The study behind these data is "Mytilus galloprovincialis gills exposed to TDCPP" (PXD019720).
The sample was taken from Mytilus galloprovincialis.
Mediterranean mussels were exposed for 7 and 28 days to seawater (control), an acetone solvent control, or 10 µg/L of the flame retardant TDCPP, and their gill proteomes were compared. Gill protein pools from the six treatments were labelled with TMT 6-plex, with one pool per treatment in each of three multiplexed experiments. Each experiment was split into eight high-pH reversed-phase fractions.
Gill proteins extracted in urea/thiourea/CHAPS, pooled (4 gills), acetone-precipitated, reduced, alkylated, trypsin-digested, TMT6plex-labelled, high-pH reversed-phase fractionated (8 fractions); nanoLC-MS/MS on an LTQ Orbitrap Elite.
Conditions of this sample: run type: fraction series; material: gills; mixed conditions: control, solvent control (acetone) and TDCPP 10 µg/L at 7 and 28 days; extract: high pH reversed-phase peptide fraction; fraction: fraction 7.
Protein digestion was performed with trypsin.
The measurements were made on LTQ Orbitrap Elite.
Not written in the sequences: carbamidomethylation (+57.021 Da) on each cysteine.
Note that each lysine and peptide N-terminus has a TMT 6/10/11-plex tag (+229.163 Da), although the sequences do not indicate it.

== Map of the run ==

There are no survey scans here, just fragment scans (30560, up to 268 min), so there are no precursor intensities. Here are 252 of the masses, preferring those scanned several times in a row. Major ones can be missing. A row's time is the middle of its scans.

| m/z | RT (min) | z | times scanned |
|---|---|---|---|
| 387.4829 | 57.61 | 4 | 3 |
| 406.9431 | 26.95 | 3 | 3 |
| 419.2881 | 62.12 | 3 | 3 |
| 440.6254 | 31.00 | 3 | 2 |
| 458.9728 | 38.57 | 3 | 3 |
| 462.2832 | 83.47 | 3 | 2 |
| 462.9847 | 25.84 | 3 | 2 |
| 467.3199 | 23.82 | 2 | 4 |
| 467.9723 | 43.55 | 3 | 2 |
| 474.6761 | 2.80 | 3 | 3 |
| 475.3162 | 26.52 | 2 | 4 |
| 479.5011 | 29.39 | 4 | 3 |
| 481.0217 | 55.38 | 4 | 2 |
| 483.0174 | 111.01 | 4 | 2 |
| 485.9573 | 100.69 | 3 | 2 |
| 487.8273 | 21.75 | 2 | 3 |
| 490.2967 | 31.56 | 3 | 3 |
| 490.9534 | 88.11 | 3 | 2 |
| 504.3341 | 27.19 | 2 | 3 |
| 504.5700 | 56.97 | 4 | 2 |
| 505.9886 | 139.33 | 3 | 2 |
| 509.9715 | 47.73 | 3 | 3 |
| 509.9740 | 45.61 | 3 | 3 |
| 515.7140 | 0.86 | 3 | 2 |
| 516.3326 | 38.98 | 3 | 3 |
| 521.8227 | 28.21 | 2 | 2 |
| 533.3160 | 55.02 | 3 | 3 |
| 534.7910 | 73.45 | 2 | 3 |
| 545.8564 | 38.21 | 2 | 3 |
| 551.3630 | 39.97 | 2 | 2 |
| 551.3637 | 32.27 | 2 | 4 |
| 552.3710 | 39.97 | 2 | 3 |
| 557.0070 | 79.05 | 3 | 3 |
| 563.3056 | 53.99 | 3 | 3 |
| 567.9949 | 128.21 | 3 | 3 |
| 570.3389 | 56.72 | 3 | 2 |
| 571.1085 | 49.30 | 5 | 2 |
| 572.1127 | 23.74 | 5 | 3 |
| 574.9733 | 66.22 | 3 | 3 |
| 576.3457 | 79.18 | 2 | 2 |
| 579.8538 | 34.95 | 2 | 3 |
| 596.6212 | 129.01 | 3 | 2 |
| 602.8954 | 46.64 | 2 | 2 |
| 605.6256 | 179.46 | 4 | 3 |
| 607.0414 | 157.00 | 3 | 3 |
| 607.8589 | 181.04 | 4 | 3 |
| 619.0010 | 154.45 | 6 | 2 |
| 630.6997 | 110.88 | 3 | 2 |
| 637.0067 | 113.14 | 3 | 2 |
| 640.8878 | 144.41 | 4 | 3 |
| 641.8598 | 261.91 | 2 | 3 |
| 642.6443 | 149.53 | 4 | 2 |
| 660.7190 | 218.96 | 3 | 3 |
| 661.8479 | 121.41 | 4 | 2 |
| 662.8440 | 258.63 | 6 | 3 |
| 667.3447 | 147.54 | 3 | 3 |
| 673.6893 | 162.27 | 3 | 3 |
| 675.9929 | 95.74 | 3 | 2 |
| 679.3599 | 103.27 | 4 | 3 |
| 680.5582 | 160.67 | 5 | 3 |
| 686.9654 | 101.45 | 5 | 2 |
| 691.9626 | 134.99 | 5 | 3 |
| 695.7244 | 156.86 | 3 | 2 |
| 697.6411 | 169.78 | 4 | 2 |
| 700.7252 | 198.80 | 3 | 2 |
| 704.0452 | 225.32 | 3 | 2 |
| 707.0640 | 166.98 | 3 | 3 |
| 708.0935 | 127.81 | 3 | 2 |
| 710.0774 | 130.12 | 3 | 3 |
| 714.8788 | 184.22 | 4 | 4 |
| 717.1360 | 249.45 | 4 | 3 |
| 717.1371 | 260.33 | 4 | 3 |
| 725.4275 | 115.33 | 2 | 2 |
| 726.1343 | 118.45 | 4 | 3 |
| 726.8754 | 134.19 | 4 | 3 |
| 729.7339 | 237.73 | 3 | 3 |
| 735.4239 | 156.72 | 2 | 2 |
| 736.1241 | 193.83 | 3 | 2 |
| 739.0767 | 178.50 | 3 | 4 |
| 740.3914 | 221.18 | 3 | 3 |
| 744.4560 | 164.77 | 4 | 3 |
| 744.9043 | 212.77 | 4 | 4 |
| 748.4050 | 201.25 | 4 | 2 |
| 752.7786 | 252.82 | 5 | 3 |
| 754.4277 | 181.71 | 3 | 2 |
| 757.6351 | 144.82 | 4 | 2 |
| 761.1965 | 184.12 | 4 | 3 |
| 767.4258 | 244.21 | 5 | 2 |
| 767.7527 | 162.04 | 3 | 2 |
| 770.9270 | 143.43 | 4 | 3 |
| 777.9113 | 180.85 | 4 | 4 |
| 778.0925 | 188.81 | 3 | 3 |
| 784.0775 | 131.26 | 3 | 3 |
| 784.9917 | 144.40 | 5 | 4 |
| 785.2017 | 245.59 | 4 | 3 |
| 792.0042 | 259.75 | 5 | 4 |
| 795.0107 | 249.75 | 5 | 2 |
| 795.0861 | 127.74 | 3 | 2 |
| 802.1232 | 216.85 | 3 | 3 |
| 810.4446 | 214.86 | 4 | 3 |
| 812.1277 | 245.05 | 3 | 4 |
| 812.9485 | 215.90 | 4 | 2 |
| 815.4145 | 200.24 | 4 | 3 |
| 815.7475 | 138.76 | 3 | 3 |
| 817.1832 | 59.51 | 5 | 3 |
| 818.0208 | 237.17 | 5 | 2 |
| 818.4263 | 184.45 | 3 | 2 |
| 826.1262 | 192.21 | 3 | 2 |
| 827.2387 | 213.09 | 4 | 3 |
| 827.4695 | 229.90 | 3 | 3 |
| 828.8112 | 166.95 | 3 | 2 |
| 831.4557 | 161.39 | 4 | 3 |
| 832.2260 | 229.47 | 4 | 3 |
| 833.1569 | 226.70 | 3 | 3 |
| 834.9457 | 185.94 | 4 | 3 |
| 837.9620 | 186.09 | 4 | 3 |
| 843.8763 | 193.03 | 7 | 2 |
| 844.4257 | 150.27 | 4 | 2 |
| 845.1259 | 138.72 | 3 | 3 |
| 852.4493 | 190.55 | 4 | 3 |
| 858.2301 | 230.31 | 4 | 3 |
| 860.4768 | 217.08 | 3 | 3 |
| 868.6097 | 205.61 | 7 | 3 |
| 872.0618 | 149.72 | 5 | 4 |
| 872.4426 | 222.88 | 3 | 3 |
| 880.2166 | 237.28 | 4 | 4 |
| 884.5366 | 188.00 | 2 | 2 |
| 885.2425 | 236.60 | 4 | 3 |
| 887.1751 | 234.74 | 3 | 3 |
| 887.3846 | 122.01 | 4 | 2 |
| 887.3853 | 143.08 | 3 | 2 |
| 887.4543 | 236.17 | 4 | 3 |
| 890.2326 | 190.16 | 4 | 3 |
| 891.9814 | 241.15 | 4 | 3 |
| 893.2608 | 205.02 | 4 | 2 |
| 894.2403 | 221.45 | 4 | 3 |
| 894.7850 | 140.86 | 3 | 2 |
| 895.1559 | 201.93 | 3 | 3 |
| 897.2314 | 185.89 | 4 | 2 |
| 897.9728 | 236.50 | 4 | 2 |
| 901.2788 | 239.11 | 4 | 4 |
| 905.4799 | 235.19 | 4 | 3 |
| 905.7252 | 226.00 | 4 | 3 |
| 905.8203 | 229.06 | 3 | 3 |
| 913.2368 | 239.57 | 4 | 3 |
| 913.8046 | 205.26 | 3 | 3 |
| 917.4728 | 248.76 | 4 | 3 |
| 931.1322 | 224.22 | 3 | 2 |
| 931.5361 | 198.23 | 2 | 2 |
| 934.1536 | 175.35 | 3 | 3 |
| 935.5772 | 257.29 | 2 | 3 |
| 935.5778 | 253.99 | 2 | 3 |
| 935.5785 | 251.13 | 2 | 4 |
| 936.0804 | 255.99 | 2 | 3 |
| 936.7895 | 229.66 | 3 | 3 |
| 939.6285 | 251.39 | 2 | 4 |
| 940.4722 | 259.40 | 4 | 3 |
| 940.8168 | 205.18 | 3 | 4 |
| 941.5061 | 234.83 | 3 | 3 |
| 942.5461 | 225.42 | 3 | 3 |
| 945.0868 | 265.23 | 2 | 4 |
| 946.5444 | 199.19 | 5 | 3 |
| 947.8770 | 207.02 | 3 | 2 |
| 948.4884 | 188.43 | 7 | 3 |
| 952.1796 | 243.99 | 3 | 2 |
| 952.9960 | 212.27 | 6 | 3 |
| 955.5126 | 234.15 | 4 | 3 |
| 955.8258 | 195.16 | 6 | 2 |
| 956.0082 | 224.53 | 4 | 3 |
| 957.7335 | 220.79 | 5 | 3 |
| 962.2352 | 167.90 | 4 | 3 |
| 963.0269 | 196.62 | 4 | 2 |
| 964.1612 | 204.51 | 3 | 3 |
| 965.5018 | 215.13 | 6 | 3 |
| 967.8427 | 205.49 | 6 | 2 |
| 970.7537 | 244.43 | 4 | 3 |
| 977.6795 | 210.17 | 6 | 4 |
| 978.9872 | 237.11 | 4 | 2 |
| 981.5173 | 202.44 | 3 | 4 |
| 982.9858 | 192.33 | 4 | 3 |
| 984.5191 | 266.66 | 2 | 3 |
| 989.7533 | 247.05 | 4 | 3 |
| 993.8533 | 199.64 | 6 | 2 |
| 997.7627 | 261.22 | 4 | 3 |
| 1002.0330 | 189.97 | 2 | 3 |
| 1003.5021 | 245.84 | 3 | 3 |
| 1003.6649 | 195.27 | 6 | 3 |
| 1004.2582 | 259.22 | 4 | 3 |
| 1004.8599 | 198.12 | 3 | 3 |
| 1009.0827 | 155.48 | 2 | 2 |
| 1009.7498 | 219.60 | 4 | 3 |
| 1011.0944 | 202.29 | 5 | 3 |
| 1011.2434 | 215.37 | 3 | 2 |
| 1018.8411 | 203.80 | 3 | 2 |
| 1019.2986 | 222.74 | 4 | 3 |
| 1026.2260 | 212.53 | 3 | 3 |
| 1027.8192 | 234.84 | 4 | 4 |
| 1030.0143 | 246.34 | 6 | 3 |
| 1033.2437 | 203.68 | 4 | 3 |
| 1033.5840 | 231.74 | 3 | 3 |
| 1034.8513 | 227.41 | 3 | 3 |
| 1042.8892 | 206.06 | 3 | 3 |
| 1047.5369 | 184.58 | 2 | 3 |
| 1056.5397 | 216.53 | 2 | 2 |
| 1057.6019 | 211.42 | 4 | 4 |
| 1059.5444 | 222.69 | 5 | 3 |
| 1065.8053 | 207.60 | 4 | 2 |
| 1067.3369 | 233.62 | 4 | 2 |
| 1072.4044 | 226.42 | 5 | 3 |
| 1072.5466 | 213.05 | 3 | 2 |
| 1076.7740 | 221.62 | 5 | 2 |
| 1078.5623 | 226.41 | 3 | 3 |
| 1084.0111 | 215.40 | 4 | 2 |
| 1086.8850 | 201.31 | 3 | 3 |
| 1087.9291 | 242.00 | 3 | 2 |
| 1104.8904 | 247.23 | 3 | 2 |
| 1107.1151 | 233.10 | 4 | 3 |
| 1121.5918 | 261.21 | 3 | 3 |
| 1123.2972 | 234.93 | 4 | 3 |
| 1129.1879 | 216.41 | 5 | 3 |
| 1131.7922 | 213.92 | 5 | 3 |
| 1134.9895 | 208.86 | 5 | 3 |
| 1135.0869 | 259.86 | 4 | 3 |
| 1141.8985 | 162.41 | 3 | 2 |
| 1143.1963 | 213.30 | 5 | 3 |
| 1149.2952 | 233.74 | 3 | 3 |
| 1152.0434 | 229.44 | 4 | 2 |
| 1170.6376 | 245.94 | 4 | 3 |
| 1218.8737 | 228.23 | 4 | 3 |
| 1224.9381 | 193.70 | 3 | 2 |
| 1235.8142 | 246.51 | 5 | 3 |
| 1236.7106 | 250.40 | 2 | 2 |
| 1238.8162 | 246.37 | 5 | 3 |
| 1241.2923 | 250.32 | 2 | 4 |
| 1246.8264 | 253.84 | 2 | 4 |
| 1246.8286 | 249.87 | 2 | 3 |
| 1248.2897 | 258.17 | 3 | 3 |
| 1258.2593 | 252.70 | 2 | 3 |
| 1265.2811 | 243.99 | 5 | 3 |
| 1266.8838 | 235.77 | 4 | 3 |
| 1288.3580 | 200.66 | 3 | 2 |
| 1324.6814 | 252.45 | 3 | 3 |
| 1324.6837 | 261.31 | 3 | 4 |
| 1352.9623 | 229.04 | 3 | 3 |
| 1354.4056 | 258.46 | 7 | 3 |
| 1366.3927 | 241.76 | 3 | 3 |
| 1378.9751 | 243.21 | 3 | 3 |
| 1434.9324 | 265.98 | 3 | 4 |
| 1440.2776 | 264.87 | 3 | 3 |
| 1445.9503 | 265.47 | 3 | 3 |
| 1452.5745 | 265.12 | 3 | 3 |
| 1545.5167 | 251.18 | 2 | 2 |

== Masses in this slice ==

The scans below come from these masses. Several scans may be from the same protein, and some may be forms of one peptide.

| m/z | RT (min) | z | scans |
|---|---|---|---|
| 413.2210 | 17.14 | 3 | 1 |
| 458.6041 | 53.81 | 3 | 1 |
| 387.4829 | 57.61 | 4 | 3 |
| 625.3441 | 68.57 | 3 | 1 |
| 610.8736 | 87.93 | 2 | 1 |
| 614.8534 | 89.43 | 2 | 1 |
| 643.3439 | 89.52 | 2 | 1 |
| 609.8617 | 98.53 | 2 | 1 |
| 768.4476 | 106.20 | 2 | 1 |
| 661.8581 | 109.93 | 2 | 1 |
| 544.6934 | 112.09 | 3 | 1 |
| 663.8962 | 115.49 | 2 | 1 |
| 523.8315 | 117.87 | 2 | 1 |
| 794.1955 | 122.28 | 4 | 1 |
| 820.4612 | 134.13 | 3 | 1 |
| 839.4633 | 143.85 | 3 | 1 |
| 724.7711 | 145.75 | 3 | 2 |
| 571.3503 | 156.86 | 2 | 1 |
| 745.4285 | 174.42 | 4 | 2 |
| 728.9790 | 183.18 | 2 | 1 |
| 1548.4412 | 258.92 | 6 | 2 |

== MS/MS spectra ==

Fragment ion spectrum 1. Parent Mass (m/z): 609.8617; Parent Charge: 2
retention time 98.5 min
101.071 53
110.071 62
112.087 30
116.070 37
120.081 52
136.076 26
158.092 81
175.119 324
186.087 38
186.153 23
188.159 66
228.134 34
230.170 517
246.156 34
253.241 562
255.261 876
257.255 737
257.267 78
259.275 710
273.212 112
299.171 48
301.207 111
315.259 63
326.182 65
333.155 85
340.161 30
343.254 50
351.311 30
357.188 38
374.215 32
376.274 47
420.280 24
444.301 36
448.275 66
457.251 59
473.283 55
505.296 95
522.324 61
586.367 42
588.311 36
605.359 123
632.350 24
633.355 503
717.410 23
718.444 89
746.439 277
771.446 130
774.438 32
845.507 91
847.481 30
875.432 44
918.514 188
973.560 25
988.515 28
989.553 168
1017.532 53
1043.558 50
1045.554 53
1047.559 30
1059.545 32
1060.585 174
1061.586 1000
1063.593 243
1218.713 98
Interpreted peaks:
175.119: y1 +R
246.156: y2 +A
374.215: y3 +Q
473.283: y4 +V
586.367: y5 +I
771.446: y7 +GQ
918.514: y8 +F
301.207: b1 +A
448.275: b2 +F
505.296: b3 +G
633.355: b4 +Q
746.439: b5 +I
845.507: b6 +V
973.560: b7 +Q
158.092: y1-NH3
357.188: y3-NH3
273.212: a1
420.280: a2
605.359: a4
718.444: a5
1218.713: parent
299.171: internal GQI
333.155: internal FGQ
101.071: Q immonium
112.087: R-NH3 immonium
120.081: F immonium
230.170: whole tag
Shortlist:
1) AFGQIVQAR [99%]

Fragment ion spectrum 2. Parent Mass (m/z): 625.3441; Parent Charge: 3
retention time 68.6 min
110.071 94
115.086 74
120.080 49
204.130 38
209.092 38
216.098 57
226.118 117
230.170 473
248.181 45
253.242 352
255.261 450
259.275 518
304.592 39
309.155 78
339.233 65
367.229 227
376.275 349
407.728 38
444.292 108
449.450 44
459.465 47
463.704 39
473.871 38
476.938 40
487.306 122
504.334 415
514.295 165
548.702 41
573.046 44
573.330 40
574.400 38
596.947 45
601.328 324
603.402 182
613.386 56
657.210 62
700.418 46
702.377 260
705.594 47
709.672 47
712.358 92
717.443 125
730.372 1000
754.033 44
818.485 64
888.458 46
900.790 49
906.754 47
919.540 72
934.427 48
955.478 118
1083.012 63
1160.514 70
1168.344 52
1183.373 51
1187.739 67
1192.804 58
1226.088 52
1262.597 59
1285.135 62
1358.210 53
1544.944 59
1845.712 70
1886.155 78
Interpreted peaks:
376.275: y1 +K
504.334: y2 +Q
603.402: y3 +V
717.443: y4 +N
818.485: y5 +T
919.540: y6 +T
367.229: b1 +H
514.295: b2 +F
601.328: b3 +S
730.372: b4 +E
955.478: b6 +PQ
487.306: y2-NH3
700.418: y4-NH3
712.358: b4-H2O
339.233: a1
573.330: a3
702.377: a4
216.098: internal TN
226.118: internal PQ
110.071: H immonium
120.080: F immonium
230.170: whole tag
Shortlist:
1) HFSEPQTTNVQK [99%]

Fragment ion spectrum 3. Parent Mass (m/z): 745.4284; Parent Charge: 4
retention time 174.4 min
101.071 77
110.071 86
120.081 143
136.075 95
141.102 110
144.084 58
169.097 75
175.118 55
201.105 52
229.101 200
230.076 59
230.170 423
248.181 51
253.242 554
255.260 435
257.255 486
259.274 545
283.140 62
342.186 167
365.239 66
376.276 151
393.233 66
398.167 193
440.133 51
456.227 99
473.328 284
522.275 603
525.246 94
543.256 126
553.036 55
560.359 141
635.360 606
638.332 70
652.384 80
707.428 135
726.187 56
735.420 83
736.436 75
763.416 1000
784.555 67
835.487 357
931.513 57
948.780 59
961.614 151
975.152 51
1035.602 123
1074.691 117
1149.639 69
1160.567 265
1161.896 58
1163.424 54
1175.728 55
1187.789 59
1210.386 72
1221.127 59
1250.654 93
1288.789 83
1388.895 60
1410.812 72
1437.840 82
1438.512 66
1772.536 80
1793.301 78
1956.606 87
Interpreted peaks:
376.276: y1 +K
961.614: y4 +NNK
1074.691: y5 +I
1187.789: y6 +L
393.233: b1 +Y
522.275: b2 +E
635.360: b3 +I
763.416: b4 +Q
931.513: b6 +PA
1160.567: b8 +ND
365.239: a1
735.420: a4
283.140: internal PAN
398.167: internal PAND
101.071: Q immonium
120.081: F immonium
136.075: Y immonium
230.170: whole tag
Shortlist:
1) YEIQPANDINFGSLLINNKK [99%]

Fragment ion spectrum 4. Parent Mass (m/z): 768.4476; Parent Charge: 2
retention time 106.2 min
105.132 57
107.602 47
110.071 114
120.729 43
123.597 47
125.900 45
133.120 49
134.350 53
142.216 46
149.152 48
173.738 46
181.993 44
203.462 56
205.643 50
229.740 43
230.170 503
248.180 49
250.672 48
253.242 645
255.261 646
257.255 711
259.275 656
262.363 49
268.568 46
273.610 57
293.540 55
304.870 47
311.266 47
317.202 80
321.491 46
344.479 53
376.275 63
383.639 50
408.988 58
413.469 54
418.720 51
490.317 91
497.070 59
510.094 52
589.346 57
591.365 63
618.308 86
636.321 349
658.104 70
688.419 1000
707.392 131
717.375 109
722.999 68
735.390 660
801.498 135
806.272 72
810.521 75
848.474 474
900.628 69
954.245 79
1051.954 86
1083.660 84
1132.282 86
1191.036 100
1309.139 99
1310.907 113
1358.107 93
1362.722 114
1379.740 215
Interpreted peaks:
376.275: y1 +K
490.317: y2 +N
591.365: y3 +T
688.419: y4 +P
801.498: y5 +I
317.202: b1 +S
636.321: b4 +MST
735.390: b5 +V
848.474: b6 +I
618.308: b4-H2O
717.375: b5-H2O
707.392: a5
230.170: whole tag
Shortlist:
1) SMSTVIPTNK [99%]

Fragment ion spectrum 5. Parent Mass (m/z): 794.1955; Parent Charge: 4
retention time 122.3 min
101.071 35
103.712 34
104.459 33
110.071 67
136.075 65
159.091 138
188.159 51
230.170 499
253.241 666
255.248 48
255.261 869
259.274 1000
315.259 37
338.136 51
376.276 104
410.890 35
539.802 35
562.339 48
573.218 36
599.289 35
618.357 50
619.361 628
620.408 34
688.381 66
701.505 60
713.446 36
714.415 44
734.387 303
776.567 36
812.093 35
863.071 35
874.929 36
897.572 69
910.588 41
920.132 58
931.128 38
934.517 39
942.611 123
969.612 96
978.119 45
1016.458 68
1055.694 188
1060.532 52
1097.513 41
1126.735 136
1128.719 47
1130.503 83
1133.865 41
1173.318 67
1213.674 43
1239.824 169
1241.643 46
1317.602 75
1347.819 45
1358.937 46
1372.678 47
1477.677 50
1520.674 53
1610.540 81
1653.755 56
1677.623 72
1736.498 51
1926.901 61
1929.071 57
Interpreted peaks:
376.276: y1 +K
562.339: y3 +GE
619.361: y4 +G
734.387: y5 +N[Deamidated]
874.929: y12++
942.611: b4
1055.694: b5 +I
1126.735: b6 +A
1239.824: b7 +L
620.408: b7++
713.446: b8++ +W
315.259: a1
101.071: Q immonium
159.091: W immonium
230.170: whole tag
Shortlist:
1) LKNQIALWNGPDNCKN[Deamidated]GGEK [85%]
2) something else [15%]

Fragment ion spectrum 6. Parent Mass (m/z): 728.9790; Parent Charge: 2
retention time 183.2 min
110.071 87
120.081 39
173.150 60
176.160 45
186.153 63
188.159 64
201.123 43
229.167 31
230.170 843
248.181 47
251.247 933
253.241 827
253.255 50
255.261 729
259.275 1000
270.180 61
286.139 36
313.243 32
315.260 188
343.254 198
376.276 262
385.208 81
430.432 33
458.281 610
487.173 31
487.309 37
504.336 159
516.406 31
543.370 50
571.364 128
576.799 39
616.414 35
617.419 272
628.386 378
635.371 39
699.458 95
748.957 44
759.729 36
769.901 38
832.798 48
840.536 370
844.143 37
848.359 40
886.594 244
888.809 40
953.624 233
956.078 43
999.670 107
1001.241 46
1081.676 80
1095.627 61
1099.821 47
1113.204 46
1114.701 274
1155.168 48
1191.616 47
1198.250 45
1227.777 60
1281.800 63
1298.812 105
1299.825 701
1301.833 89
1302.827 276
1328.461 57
Interpreted peaks:
376.276: y1 +K
504.336: y2 +Q
617.419: y3 +L
886.594: y6 +GVL
999.670: y7 +I
1114.701: y8 +D
343.254: b1 +I
458.281: b2 +D
571.364: b3 +I
628.386: b4 +G
840.536: b6 +VL
953.624: b7 +L
1081.676: b8 +Q
487.309: y2-NH3
315.260: a1
543.370: a3
270.180: internal IGV
286.139: internal DIG
385.208: internal DIGV
230.170: whole tag
Shortlist:
1) IDIGVLLQK [99%]

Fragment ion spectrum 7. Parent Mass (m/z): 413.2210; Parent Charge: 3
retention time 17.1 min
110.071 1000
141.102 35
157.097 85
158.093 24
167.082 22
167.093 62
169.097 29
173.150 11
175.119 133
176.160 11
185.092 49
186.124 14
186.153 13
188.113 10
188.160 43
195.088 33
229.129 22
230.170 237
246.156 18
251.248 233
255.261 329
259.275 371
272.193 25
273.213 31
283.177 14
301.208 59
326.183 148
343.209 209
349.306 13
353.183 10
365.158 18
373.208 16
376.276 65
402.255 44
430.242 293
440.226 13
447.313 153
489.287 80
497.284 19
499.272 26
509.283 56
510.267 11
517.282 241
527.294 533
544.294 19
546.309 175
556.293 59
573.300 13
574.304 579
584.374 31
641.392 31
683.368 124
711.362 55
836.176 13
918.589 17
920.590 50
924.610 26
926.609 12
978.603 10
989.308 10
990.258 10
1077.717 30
Interpreted peaks:
175.119: y1 +R
246.156: y2 +A
343.209: y3 +P
527.294: y5 +PS
301.208: b1 +A
517.282: b3 +ES
574.304: b4 +G
711.362: b5 +H
158.093: y1-NH3
229.129: y2-NH3
326.183: y3-NH3
509.283: y5-H2O
510.267: y5-NH3
499.272: b3-H2O
556.293: b4-H2O
273.213: a1
402.255: a2
489.287: a3
546.309: a4
683.368: a5
141.102: internal PA-CO
157.097: internal PS-CO
167.082: internal PS-H2O
167.093: internal GH-CO
169.097: internal PA
185.092: internal PS
195.088: internal GH
353.183: internal PSPA
110.071: H immonium
230.170: whole tag
Shortlist:
1) AESGHPSPAR [99%]

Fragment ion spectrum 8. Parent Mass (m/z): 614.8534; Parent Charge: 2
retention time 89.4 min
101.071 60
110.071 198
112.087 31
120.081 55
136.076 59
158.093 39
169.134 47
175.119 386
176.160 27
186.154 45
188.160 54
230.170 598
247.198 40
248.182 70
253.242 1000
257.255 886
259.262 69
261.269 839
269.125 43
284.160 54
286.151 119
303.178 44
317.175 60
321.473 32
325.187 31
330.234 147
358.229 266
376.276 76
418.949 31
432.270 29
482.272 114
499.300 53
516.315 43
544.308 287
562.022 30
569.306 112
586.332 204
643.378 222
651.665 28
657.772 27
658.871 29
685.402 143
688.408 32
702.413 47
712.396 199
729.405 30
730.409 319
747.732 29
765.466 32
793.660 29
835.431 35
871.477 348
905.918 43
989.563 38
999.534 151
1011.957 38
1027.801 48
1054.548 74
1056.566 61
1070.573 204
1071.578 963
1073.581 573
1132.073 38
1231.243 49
Interpreted peaks:
175.119: y1 +R
303.178: y2 +Q
499.300: y4 +PV
586.332: y5 +S
685.402: y6 +V
871.477: y7 +W
358.229: b1 +Q
544.308: b2 +W
643.378: b3 +V
730.409: b4 +S
158.093: y1-NH3
286.151: y2-NH3
482.272: y4-NH3
569.306: y5-NH3
712.396: b4-H2O
330.234: a1
516.315: a2
702.413: a4
284.160: internal VSP
325.187: internal PVQ
101.071: Q immonium
112.087: R-NH3 immonium
230.170: whole tag
Shortlist:
1) QWVSPVQR [99%]

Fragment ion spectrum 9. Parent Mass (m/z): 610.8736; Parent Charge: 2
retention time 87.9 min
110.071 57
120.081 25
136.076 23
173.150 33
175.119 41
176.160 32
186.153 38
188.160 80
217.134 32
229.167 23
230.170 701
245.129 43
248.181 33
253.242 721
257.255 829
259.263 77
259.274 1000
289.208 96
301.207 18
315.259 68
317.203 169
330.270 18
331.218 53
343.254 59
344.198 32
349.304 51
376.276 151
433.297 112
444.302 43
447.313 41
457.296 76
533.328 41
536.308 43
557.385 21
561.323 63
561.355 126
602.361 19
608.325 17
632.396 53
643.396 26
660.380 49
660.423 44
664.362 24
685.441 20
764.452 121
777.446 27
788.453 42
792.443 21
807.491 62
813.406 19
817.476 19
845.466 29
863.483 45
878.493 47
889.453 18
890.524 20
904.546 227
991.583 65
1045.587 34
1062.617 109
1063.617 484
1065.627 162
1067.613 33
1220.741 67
Interpreted peaks:
376.276: y1 +K
433.297: y2 +G
561.355: y3 +Q
660.423: y4 +V
807.491: y5 +F
904.546: y6 +P
317.203: b1 +S
561.323: b3 +PF
788.453: b5 +VQ
845.466: b6 +G
643.396: y4-NH3
289.208: a1
533.328: a3
817.476: a6
602.361: parent-NH3++
1220.741: parent
120.081: F immonium
230.170: whole tag
Shortlist:
1) SPFVQGK [99%]

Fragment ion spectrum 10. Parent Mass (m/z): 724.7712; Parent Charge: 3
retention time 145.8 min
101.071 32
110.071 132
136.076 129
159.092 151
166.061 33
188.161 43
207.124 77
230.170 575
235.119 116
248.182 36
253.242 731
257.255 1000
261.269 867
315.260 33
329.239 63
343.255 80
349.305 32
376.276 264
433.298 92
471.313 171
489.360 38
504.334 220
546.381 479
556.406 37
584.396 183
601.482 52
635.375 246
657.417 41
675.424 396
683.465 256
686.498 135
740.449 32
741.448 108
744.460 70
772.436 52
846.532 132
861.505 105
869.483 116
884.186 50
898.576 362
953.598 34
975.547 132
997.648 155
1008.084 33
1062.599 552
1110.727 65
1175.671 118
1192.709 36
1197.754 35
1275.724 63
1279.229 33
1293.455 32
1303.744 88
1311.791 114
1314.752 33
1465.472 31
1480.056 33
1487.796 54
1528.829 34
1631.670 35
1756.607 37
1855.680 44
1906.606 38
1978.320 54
Interpreted peaks:
376.276: y1 +K
489.360: y2 +L
546.381: y3 +G
675.424: y4 +E
861.505: y5 +W
975.547: y6 +N
1175.671: y8 +IS
329.239: b1 +V
686.498: b2 +K
898.576: b4 +PD
997.648: b5 +V
1110.727: b6 +I
1197.754: b7 +S
657.417: y4-H2O
159.092: W immonium
230.170: whole tag
Shortlist:
1) VKPDVISNWEGLK [99%]

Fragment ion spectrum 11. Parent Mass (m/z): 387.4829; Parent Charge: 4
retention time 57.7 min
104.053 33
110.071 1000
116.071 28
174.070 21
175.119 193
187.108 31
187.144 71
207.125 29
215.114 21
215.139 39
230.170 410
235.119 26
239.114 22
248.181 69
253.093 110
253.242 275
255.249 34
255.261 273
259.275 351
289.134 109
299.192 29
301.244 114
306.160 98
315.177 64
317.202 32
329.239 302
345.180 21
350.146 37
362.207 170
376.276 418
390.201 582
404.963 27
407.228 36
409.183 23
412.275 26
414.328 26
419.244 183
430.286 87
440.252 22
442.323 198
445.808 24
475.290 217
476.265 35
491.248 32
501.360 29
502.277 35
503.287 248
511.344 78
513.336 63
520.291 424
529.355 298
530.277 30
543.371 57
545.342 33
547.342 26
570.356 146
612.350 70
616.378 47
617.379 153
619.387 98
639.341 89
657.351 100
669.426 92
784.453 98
Interpreted peaks:
376.276: y1 +K
513.336: y2 +H
570.356: y3 +G
669.426: y4 +V
784.453: y5 +D
329.239: b1 +V
442.323: b2 +I
529.355: b3 +S
511.344: b3-H2O
301.244: a1
414.328: a2
501.360: a3
350.146: internal PHD
409.183: internal HDVG
110.071: H immonium
230.170: whole tag
Shortlist:
1) VISPHDVGHK [99%]

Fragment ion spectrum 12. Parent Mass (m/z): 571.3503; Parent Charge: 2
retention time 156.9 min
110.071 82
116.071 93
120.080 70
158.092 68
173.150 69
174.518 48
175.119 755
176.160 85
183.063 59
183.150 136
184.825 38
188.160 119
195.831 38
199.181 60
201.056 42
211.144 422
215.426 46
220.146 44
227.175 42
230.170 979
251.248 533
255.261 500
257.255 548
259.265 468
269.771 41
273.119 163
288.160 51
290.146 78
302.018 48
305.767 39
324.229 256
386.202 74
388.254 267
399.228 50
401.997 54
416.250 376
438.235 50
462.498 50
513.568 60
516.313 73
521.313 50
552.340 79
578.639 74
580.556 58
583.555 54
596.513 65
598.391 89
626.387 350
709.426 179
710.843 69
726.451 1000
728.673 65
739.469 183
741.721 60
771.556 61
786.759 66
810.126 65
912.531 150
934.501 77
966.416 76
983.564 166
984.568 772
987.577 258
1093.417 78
Interpreted peaks:
175.119: y1 +R
290.146: y2 +D
516.313: y4 +II
726.451: y6 +PL
416.250: b1 +W
626.387: b3 +PL
739.469: b4 +I
158.092: y1-NH3
273.119: y2-NH3
386.202: y3-NH3
709.426: y6-NH3
388.254: a1
598.391: a3
324.229: internal PLI
552.340: internal PLIID
230.170: whole tag
Shortlist:
1) WPLIIDR [98%]

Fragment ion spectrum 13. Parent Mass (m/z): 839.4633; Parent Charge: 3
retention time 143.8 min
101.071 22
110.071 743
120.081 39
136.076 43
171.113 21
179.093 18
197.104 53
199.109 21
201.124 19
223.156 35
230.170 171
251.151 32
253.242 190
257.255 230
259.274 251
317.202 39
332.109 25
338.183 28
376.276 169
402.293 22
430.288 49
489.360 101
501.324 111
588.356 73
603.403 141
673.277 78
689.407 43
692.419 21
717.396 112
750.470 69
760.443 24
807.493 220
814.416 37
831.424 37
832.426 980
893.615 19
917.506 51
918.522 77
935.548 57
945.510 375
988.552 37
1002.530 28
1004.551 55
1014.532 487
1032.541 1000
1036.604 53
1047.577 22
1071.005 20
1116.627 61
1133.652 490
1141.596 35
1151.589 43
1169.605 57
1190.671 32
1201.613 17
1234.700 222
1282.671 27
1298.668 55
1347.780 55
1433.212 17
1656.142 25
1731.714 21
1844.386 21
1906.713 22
Interpreted peaks:
376.276: y1 +K
489.360: y2 +I
603.403: y3 +N
750.470: y4 +F
807.493: y5 +G
935.548: y6 +Q
1036.604: y7 +T
1133.652: y8 +P
1234.700: y9 +T
1347.780: y10 +I
317.202: b1 +S
430.288: b2 +L
501.324: b3 +A
588.356: b4 +S
717.396: b5 +E
832.426: b6 +D
945.510: b7 +I
1032.541: b8 +S
1169.605: b9 +H
918.522: y6-NH3
1116.627: y8-NH3
814.416: b6-H2O
1151.589: b9-H2O
402.293: a2
689.407: a5
1004.551: a8
171.113: internal TP-CO
199.109: internal TP
201.124: internal IS
223.156: internal HI-CO
251.151: internal HI
332.109: internal SED
338.183: internal ISH
101.071: Q immonium
110.071: H immonium
120.081: F immonium
230.170: whole tag
Shortlist:
1) SLASEDISHITPTQGFNIK [99%]

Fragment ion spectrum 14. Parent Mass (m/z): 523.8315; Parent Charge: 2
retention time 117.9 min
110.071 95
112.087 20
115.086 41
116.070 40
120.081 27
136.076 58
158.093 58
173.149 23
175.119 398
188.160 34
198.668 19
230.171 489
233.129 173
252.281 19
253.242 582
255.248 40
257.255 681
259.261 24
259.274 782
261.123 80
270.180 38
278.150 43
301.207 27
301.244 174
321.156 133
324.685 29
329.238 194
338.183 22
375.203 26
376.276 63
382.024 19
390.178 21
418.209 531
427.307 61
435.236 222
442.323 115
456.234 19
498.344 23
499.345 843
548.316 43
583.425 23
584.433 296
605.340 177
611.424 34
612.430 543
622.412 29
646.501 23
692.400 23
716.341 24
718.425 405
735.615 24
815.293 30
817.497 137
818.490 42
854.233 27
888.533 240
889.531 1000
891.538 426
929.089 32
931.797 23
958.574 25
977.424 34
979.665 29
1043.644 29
Interpreted peaks:
175.119: y1 +R
338.183: y2 +Y
435.236: y3 +P
548.316: y4 +I
605.340: y5 +G
718.425: y6 +L
329.238: b1 +V
442.323: b2 +L
499.345: b3 +G
612.430: b4 +I
158.093: y1-NH3
321.156: y2-NH3
418.209: y3-NH3
301.244: a1
584.433: a4
112.087: R-NH3 immonium
136.076: Y immonium
230.171: whole tag
Shortlist:
1) VLGIPYR [99%]

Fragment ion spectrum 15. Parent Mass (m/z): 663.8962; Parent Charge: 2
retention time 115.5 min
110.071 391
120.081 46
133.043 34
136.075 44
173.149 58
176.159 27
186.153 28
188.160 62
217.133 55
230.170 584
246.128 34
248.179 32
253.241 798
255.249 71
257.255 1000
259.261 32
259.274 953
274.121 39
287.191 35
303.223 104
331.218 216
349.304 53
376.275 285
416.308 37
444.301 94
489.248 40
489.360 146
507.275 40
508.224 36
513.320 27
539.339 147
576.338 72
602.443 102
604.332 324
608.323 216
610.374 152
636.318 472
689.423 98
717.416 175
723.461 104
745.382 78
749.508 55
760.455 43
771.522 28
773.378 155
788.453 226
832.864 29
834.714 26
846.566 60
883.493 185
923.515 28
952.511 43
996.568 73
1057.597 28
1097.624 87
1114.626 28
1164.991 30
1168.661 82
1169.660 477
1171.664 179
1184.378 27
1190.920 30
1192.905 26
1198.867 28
Interpreted peaks:
376.275: y1 +K
539.339: y2 +Y
610.374: y3 +A
723.461: y4 +L
883.493: y5 +C
996.568: y6 +I
331.218: b1 +T
444.301: b2 +I
604.332: b3 +C
717.416: b4 +L
788.453: b5 +A
303.223: a1
416.308: a2
576.338: a3
689.423: a4
760.455: a5
508.224: internal CLAY
133.043: C(cam) immonium
136.075: Y immonium
230.170: whole tag
Shortlist:
1) TICLAYK [99%]
Likely interfering peptide: YGGEHVQGSPFIIK, charge 3, m/z 664.04; its peaks: y2 489.360, b3 507.275, y3 602.443, b4 636.318, y4 749.508, b5 773.378, y5 846.566

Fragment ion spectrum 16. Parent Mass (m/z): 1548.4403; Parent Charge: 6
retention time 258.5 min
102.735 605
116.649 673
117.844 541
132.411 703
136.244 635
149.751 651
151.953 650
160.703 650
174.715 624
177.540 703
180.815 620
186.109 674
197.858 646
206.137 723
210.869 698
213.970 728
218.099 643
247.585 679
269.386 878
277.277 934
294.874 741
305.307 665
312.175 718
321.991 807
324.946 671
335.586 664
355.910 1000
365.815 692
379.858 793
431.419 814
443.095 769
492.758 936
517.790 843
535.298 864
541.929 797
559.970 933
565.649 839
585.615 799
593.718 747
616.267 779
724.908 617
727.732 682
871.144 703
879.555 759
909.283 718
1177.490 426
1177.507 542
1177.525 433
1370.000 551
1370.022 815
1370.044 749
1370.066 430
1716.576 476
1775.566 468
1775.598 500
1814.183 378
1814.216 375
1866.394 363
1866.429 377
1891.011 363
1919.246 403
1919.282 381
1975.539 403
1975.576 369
Interpreted peaks: nothing assigned
Shortlist: no peptide assigned

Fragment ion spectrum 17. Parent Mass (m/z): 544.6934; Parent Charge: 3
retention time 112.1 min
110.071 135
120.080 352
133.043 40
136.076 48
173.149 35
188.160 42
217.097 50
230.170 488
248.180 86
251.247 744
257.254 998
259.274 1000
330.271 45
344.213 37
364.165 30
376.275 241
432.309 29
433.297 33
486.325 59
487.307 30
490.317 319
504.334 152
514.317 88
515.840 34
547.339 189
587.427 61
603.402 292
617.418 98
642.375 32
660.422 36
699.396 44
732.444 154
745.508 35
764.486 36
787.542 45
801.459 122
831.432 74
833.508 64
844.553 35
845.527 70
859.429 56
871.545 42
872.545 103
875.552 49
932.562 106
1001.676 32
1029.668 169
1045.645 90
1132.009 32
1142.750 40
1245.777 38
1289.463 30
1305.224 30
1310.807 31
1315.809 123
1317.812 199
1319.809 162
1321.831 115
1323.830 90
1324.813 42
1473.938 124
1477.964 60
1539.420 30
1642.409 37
Interpreted peaks:
376.275: y1 +K
433.297: y2 +G
490.317: y3 +G
603.402: y4 +L
732.444: y5 +E
845.527: y6 +L
932.562: y7 +S
1045.645: y8 +L
587.427: b1 +K
787.542: b3 +LS
1029.668: b5 +LE
1142.750: b6 +L
514.317: y8-H2O++
1001.676: a5
230.170: whole tag
Shortlist:
1) KLSLELGGK [99%]

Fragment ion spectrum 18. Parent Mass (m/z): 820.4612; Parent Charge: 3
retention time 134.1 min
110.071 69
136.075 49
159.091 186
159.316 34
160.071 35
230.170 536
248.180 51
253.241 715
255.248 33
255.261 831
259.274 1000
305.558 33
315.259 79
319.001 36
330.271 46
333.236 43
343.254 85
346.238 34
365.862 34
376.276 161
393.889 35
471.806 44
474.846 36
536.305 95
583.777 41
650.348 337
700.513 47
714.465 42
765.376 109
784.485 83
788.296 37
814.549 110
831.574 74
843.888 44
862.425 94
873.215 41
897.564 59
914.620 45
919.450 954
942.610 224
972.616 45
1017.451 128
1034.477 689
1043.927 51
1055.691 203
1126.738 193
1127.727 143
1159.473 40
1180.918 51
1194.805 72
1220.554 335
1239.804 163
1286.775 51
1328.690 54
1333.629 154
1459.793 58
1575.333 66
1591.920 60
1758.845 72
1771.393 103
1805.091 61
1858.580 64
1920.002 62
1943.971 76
Relative to scan 5, this peptide measures about 714.39 Da lighter. The peaks in common include that scan's b4, b5, b6, b7 and y1.
Interpreted peaks:
376.276: y1 +K
536.305: y2 +C
650.348: y3 +N
765.376: y4 +D
862.425: y5 +P
919.450: y6 +G
1034.477: y7 +N[Deamidated]
1220.554: y8 +W
1333.629: y9 +L
343.254: b1 +L
700.513: b2 +K
814.549: b3 +N
942.610: b4 +Q
471.806: b4++
1055.691: b5 +I
1126.738: b6 +A
1239.804: b7 +L
1017.451: y7-NH3
315.259: a1
914.620: a4
159.091: W immonium
230.170: whole tag
Shortlist:
1) LKNQIALWN[Deamidated]GPDNCK [99%]

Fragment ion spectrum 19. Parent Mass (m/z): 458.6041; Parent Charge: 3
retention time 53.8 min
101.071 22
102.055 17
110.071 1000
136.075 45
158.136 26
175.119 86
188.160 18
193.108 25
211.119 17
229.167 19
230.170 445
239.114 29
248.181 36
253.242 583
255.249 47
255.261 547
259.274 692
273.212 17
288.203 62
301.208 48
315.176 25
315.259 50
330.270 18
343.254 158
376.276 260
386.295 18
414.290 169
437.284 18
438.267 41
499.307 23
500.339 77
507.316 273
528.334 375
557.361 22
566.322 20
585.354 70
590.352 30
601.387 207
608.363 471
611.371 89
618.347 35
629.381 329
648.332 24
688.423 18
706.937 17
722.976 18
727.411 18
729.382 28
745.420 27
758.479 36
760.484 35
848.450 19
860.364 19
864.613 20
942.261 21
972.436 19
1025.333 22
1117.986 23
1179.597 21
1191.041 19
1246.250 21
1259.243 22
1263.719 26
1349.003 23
Interpreted peaks:
376.276: y1 +K
507.316: y2 +M
608.363: y3 +T
745.420: y4 +H
343.254: b1 +L
414.290: b2 +A
528.334: b3 +N
629.381: b4 +T
590.352: y3-H2O
727.411: y4-H2O
611.371: b4-H2O
315.259: a1
386.295: a2
500.339: a3
601.387: a4
211.119: internal TH-CO
239.114: internal TH
110.071: H immonium
230.170: whole tag
Shortlist:
1) LANTHTMK [99%]

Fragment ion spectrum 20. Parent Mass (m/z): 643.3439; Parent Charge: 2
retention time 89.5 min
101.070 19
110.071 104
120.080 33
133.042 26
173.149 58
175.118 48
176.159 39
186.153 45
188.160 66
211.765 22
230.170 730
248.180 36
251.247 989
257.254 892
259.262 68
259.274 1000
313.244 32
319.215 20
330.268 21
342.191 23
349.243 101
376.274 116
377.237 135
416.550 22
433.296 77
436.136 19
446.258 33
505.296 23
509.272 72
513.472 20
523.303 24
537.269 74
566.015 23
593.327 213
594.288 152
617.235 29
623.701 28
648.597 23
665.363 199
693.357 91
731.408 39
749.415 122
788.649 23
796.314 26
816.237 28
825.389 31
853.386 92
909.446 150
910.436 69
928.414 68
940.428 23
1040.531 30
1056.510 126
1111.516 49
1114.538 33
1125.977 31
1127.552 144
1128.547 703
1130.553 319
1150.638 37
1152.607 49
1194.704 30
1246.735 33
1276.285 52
Interpreted peaks:
376.274: y1 +K
433.296: y2 +G
593.327: y3 +C
749.415: y5 +GV
909.446: y6 +C
377.237: b1 +F
537.269: b2 +C
594.288: b3 +G
693.357: b4 +V
853.386: b5 +C
349.243: a1
509.272: a2
665.363: a4
825.389: a5
120.080: F immonium
133.042: C(cam) immonium
230.170: whole tag
Shortlist:
1) FCGVCGK [99%]

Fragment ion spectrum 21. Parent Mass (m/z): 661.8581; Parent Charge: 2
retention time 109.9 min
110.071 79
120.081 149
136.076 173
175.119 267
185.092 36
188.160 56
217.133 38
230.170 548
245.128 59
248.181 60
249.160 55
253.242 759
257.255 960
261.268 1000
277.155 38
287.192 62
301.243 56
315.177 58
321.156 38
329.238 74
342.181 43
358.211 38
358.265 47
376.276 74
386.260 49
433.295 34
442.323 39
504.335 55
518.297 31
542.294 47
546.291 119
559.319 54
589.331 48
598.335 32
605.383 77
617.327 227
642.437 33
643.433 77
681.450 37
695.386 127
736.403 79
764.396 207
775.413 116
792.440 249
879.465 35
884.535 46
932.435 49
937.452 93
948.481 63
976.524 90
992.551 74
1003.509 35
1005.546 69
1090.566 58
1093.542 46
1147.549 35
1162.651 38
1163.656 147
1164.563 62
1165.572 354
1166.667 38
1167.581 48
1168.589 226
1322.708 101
Interpreted peaks:
175.119: y1 +R
559.319: y5
937.452: y8 +CAF
287.192: b1 +G
386.260: b2 +V
546.291: b3 +C
617.327: b4 +A
764.396: b5 +F
948.481: b7 +PS
358.211: y3-NH3
542.294: y5-NH3
358.265: a2
518.297: a3
589.331: a4
736.403: a5
1322.708: parent
120.081: F immonium
230.170: whole tag
Shortlist:
1) GVCAFPSISR [99%]

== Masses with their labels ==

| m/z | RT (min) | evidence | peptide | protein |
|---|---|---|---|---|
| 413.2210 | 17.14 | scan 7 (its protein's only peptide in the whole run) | AESGHPSPAR | Dual specificity mitogen-activated protein kinase kinase 7 (A0A0C5PW45) (rests on one peptide) |
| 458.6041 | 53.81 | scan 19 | LANTHTMK | Hydrocephalus-inducing protein (A0A8B6ER63) |
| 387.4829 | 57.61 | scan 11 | VISPHDVGHK | Hydrocephalus-inducing protein (A0A8B6ER63) |
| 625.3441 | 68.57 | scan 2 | HFSEPQTTNVQK | LIM zinc-binding domain-containing protein (A0A8B6G3C6) |
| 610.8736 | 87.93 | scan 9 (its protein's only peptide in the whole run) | SPFVQGK | Proteasome assembly chaperone 2 (A0A8B6FKL1) (rests on one peptide) |
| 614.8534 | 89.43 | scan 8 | QWVSPVQR | EF-hand domain-containing protein (A0A8B6FD99) |
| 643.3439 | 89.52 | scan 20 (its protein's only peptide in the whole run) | FCGVCGK | DZANK-type domain-containing protein (A0A409V6C1) (rests on one peptide) |
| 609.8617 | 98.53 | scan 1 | AFGQIVQAR | Aldehyde dehydrogenase (NAD+) (A0A8B6EPI5) |
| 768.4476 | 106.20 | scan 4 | SMSTVIPTNK | Calcium-transporting ATPase (A0A8B6CYD5) |
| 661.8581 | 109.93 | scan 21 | GVCAFPSISR | Hydrocephalus-inducing protein (A0A8B6ER63) |
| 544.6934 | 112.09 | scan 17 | KLSLELGGK | Aldehyde dehydrogenase (NAD+) (A0A8B6EPI5) |
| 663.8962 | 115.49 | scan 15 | TICLAYK | Calcium-transporting ATPase (A0A8B6CYD5) |
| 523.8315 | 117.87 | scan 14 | VLGIPYR | serine--tRNA ligase (A0A8B6DXE5) |
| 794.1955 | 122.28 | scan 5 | LKNQIALWNGPDNCKN[Deamidated]GGEK | Uncharacterized protein (A0A8B6EX90) |
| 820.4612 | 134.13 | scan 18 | LKNQIALWN[Deamidated]GPDNCK | Uncharacterized protein (A0A8B6EX90) |
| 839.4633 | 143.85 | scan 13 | SLASEDISHITPTQGFNIK | ADP-ribosylation factor-like protein 3 (A0A8B6ELF4) |
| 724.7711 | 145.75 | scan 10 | VKPDVISNWEGLK | EF-hand domain-containing protein (A0A8B6FD99) |
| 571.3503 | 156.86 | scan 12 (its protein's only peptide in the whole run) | WPLIIDR | IQ motif and ankyrin repeat domain-containing protein (A0A8B6H5N0) (rests on one peptide) |
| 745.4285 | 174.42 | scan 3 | YEIQPANDINFGSLLINNKK | Hydrocephalus-inducing protein (A0A8B6ER63) |
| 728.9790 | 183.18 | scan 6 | IDIGVLLQK | Uncharacterized protein (A0A8B6BZ76) |
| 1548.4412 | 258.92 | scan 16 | no label | - |

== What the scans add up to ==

- Scans 1 and 17: 2 peptides of Aldehyde dehydrogenase (NAD+) (MGAL_10B059249, A0A8B6EPI5). These scans cover residues 273-281 and 513-521 of its 825 residues.
- Scans 3, 11, 19 and 21: 4 peptides of Hydrocephalus-inducing protein (MGAL_10B001985, A0A8B6ER63). These scans cover residues 65-72, 146-155, 2850-2859 and 3237-3256 of its 3293 residues.
- Scans 4 and 15: 2 peptides of Calcium-transporting ATPase (MGAL_10B079547, A0A8B6CYD5). These scans cover residues 300-309 and 362-368 of its 910 residues.
- Scans 5 and 18: 2 peptides of Uncharacterized protein (MGAL_10B060991, A0A8B6EX90). These scans cover residues 46-65 of its 163 residues.
- Scans 8 and 10: 2 peptides of EF-hand domain-containing protein (MGAL_10B057750, A0A8B6FD99). These scans cover residues 210-217 and 972-984 of its 1160 residues.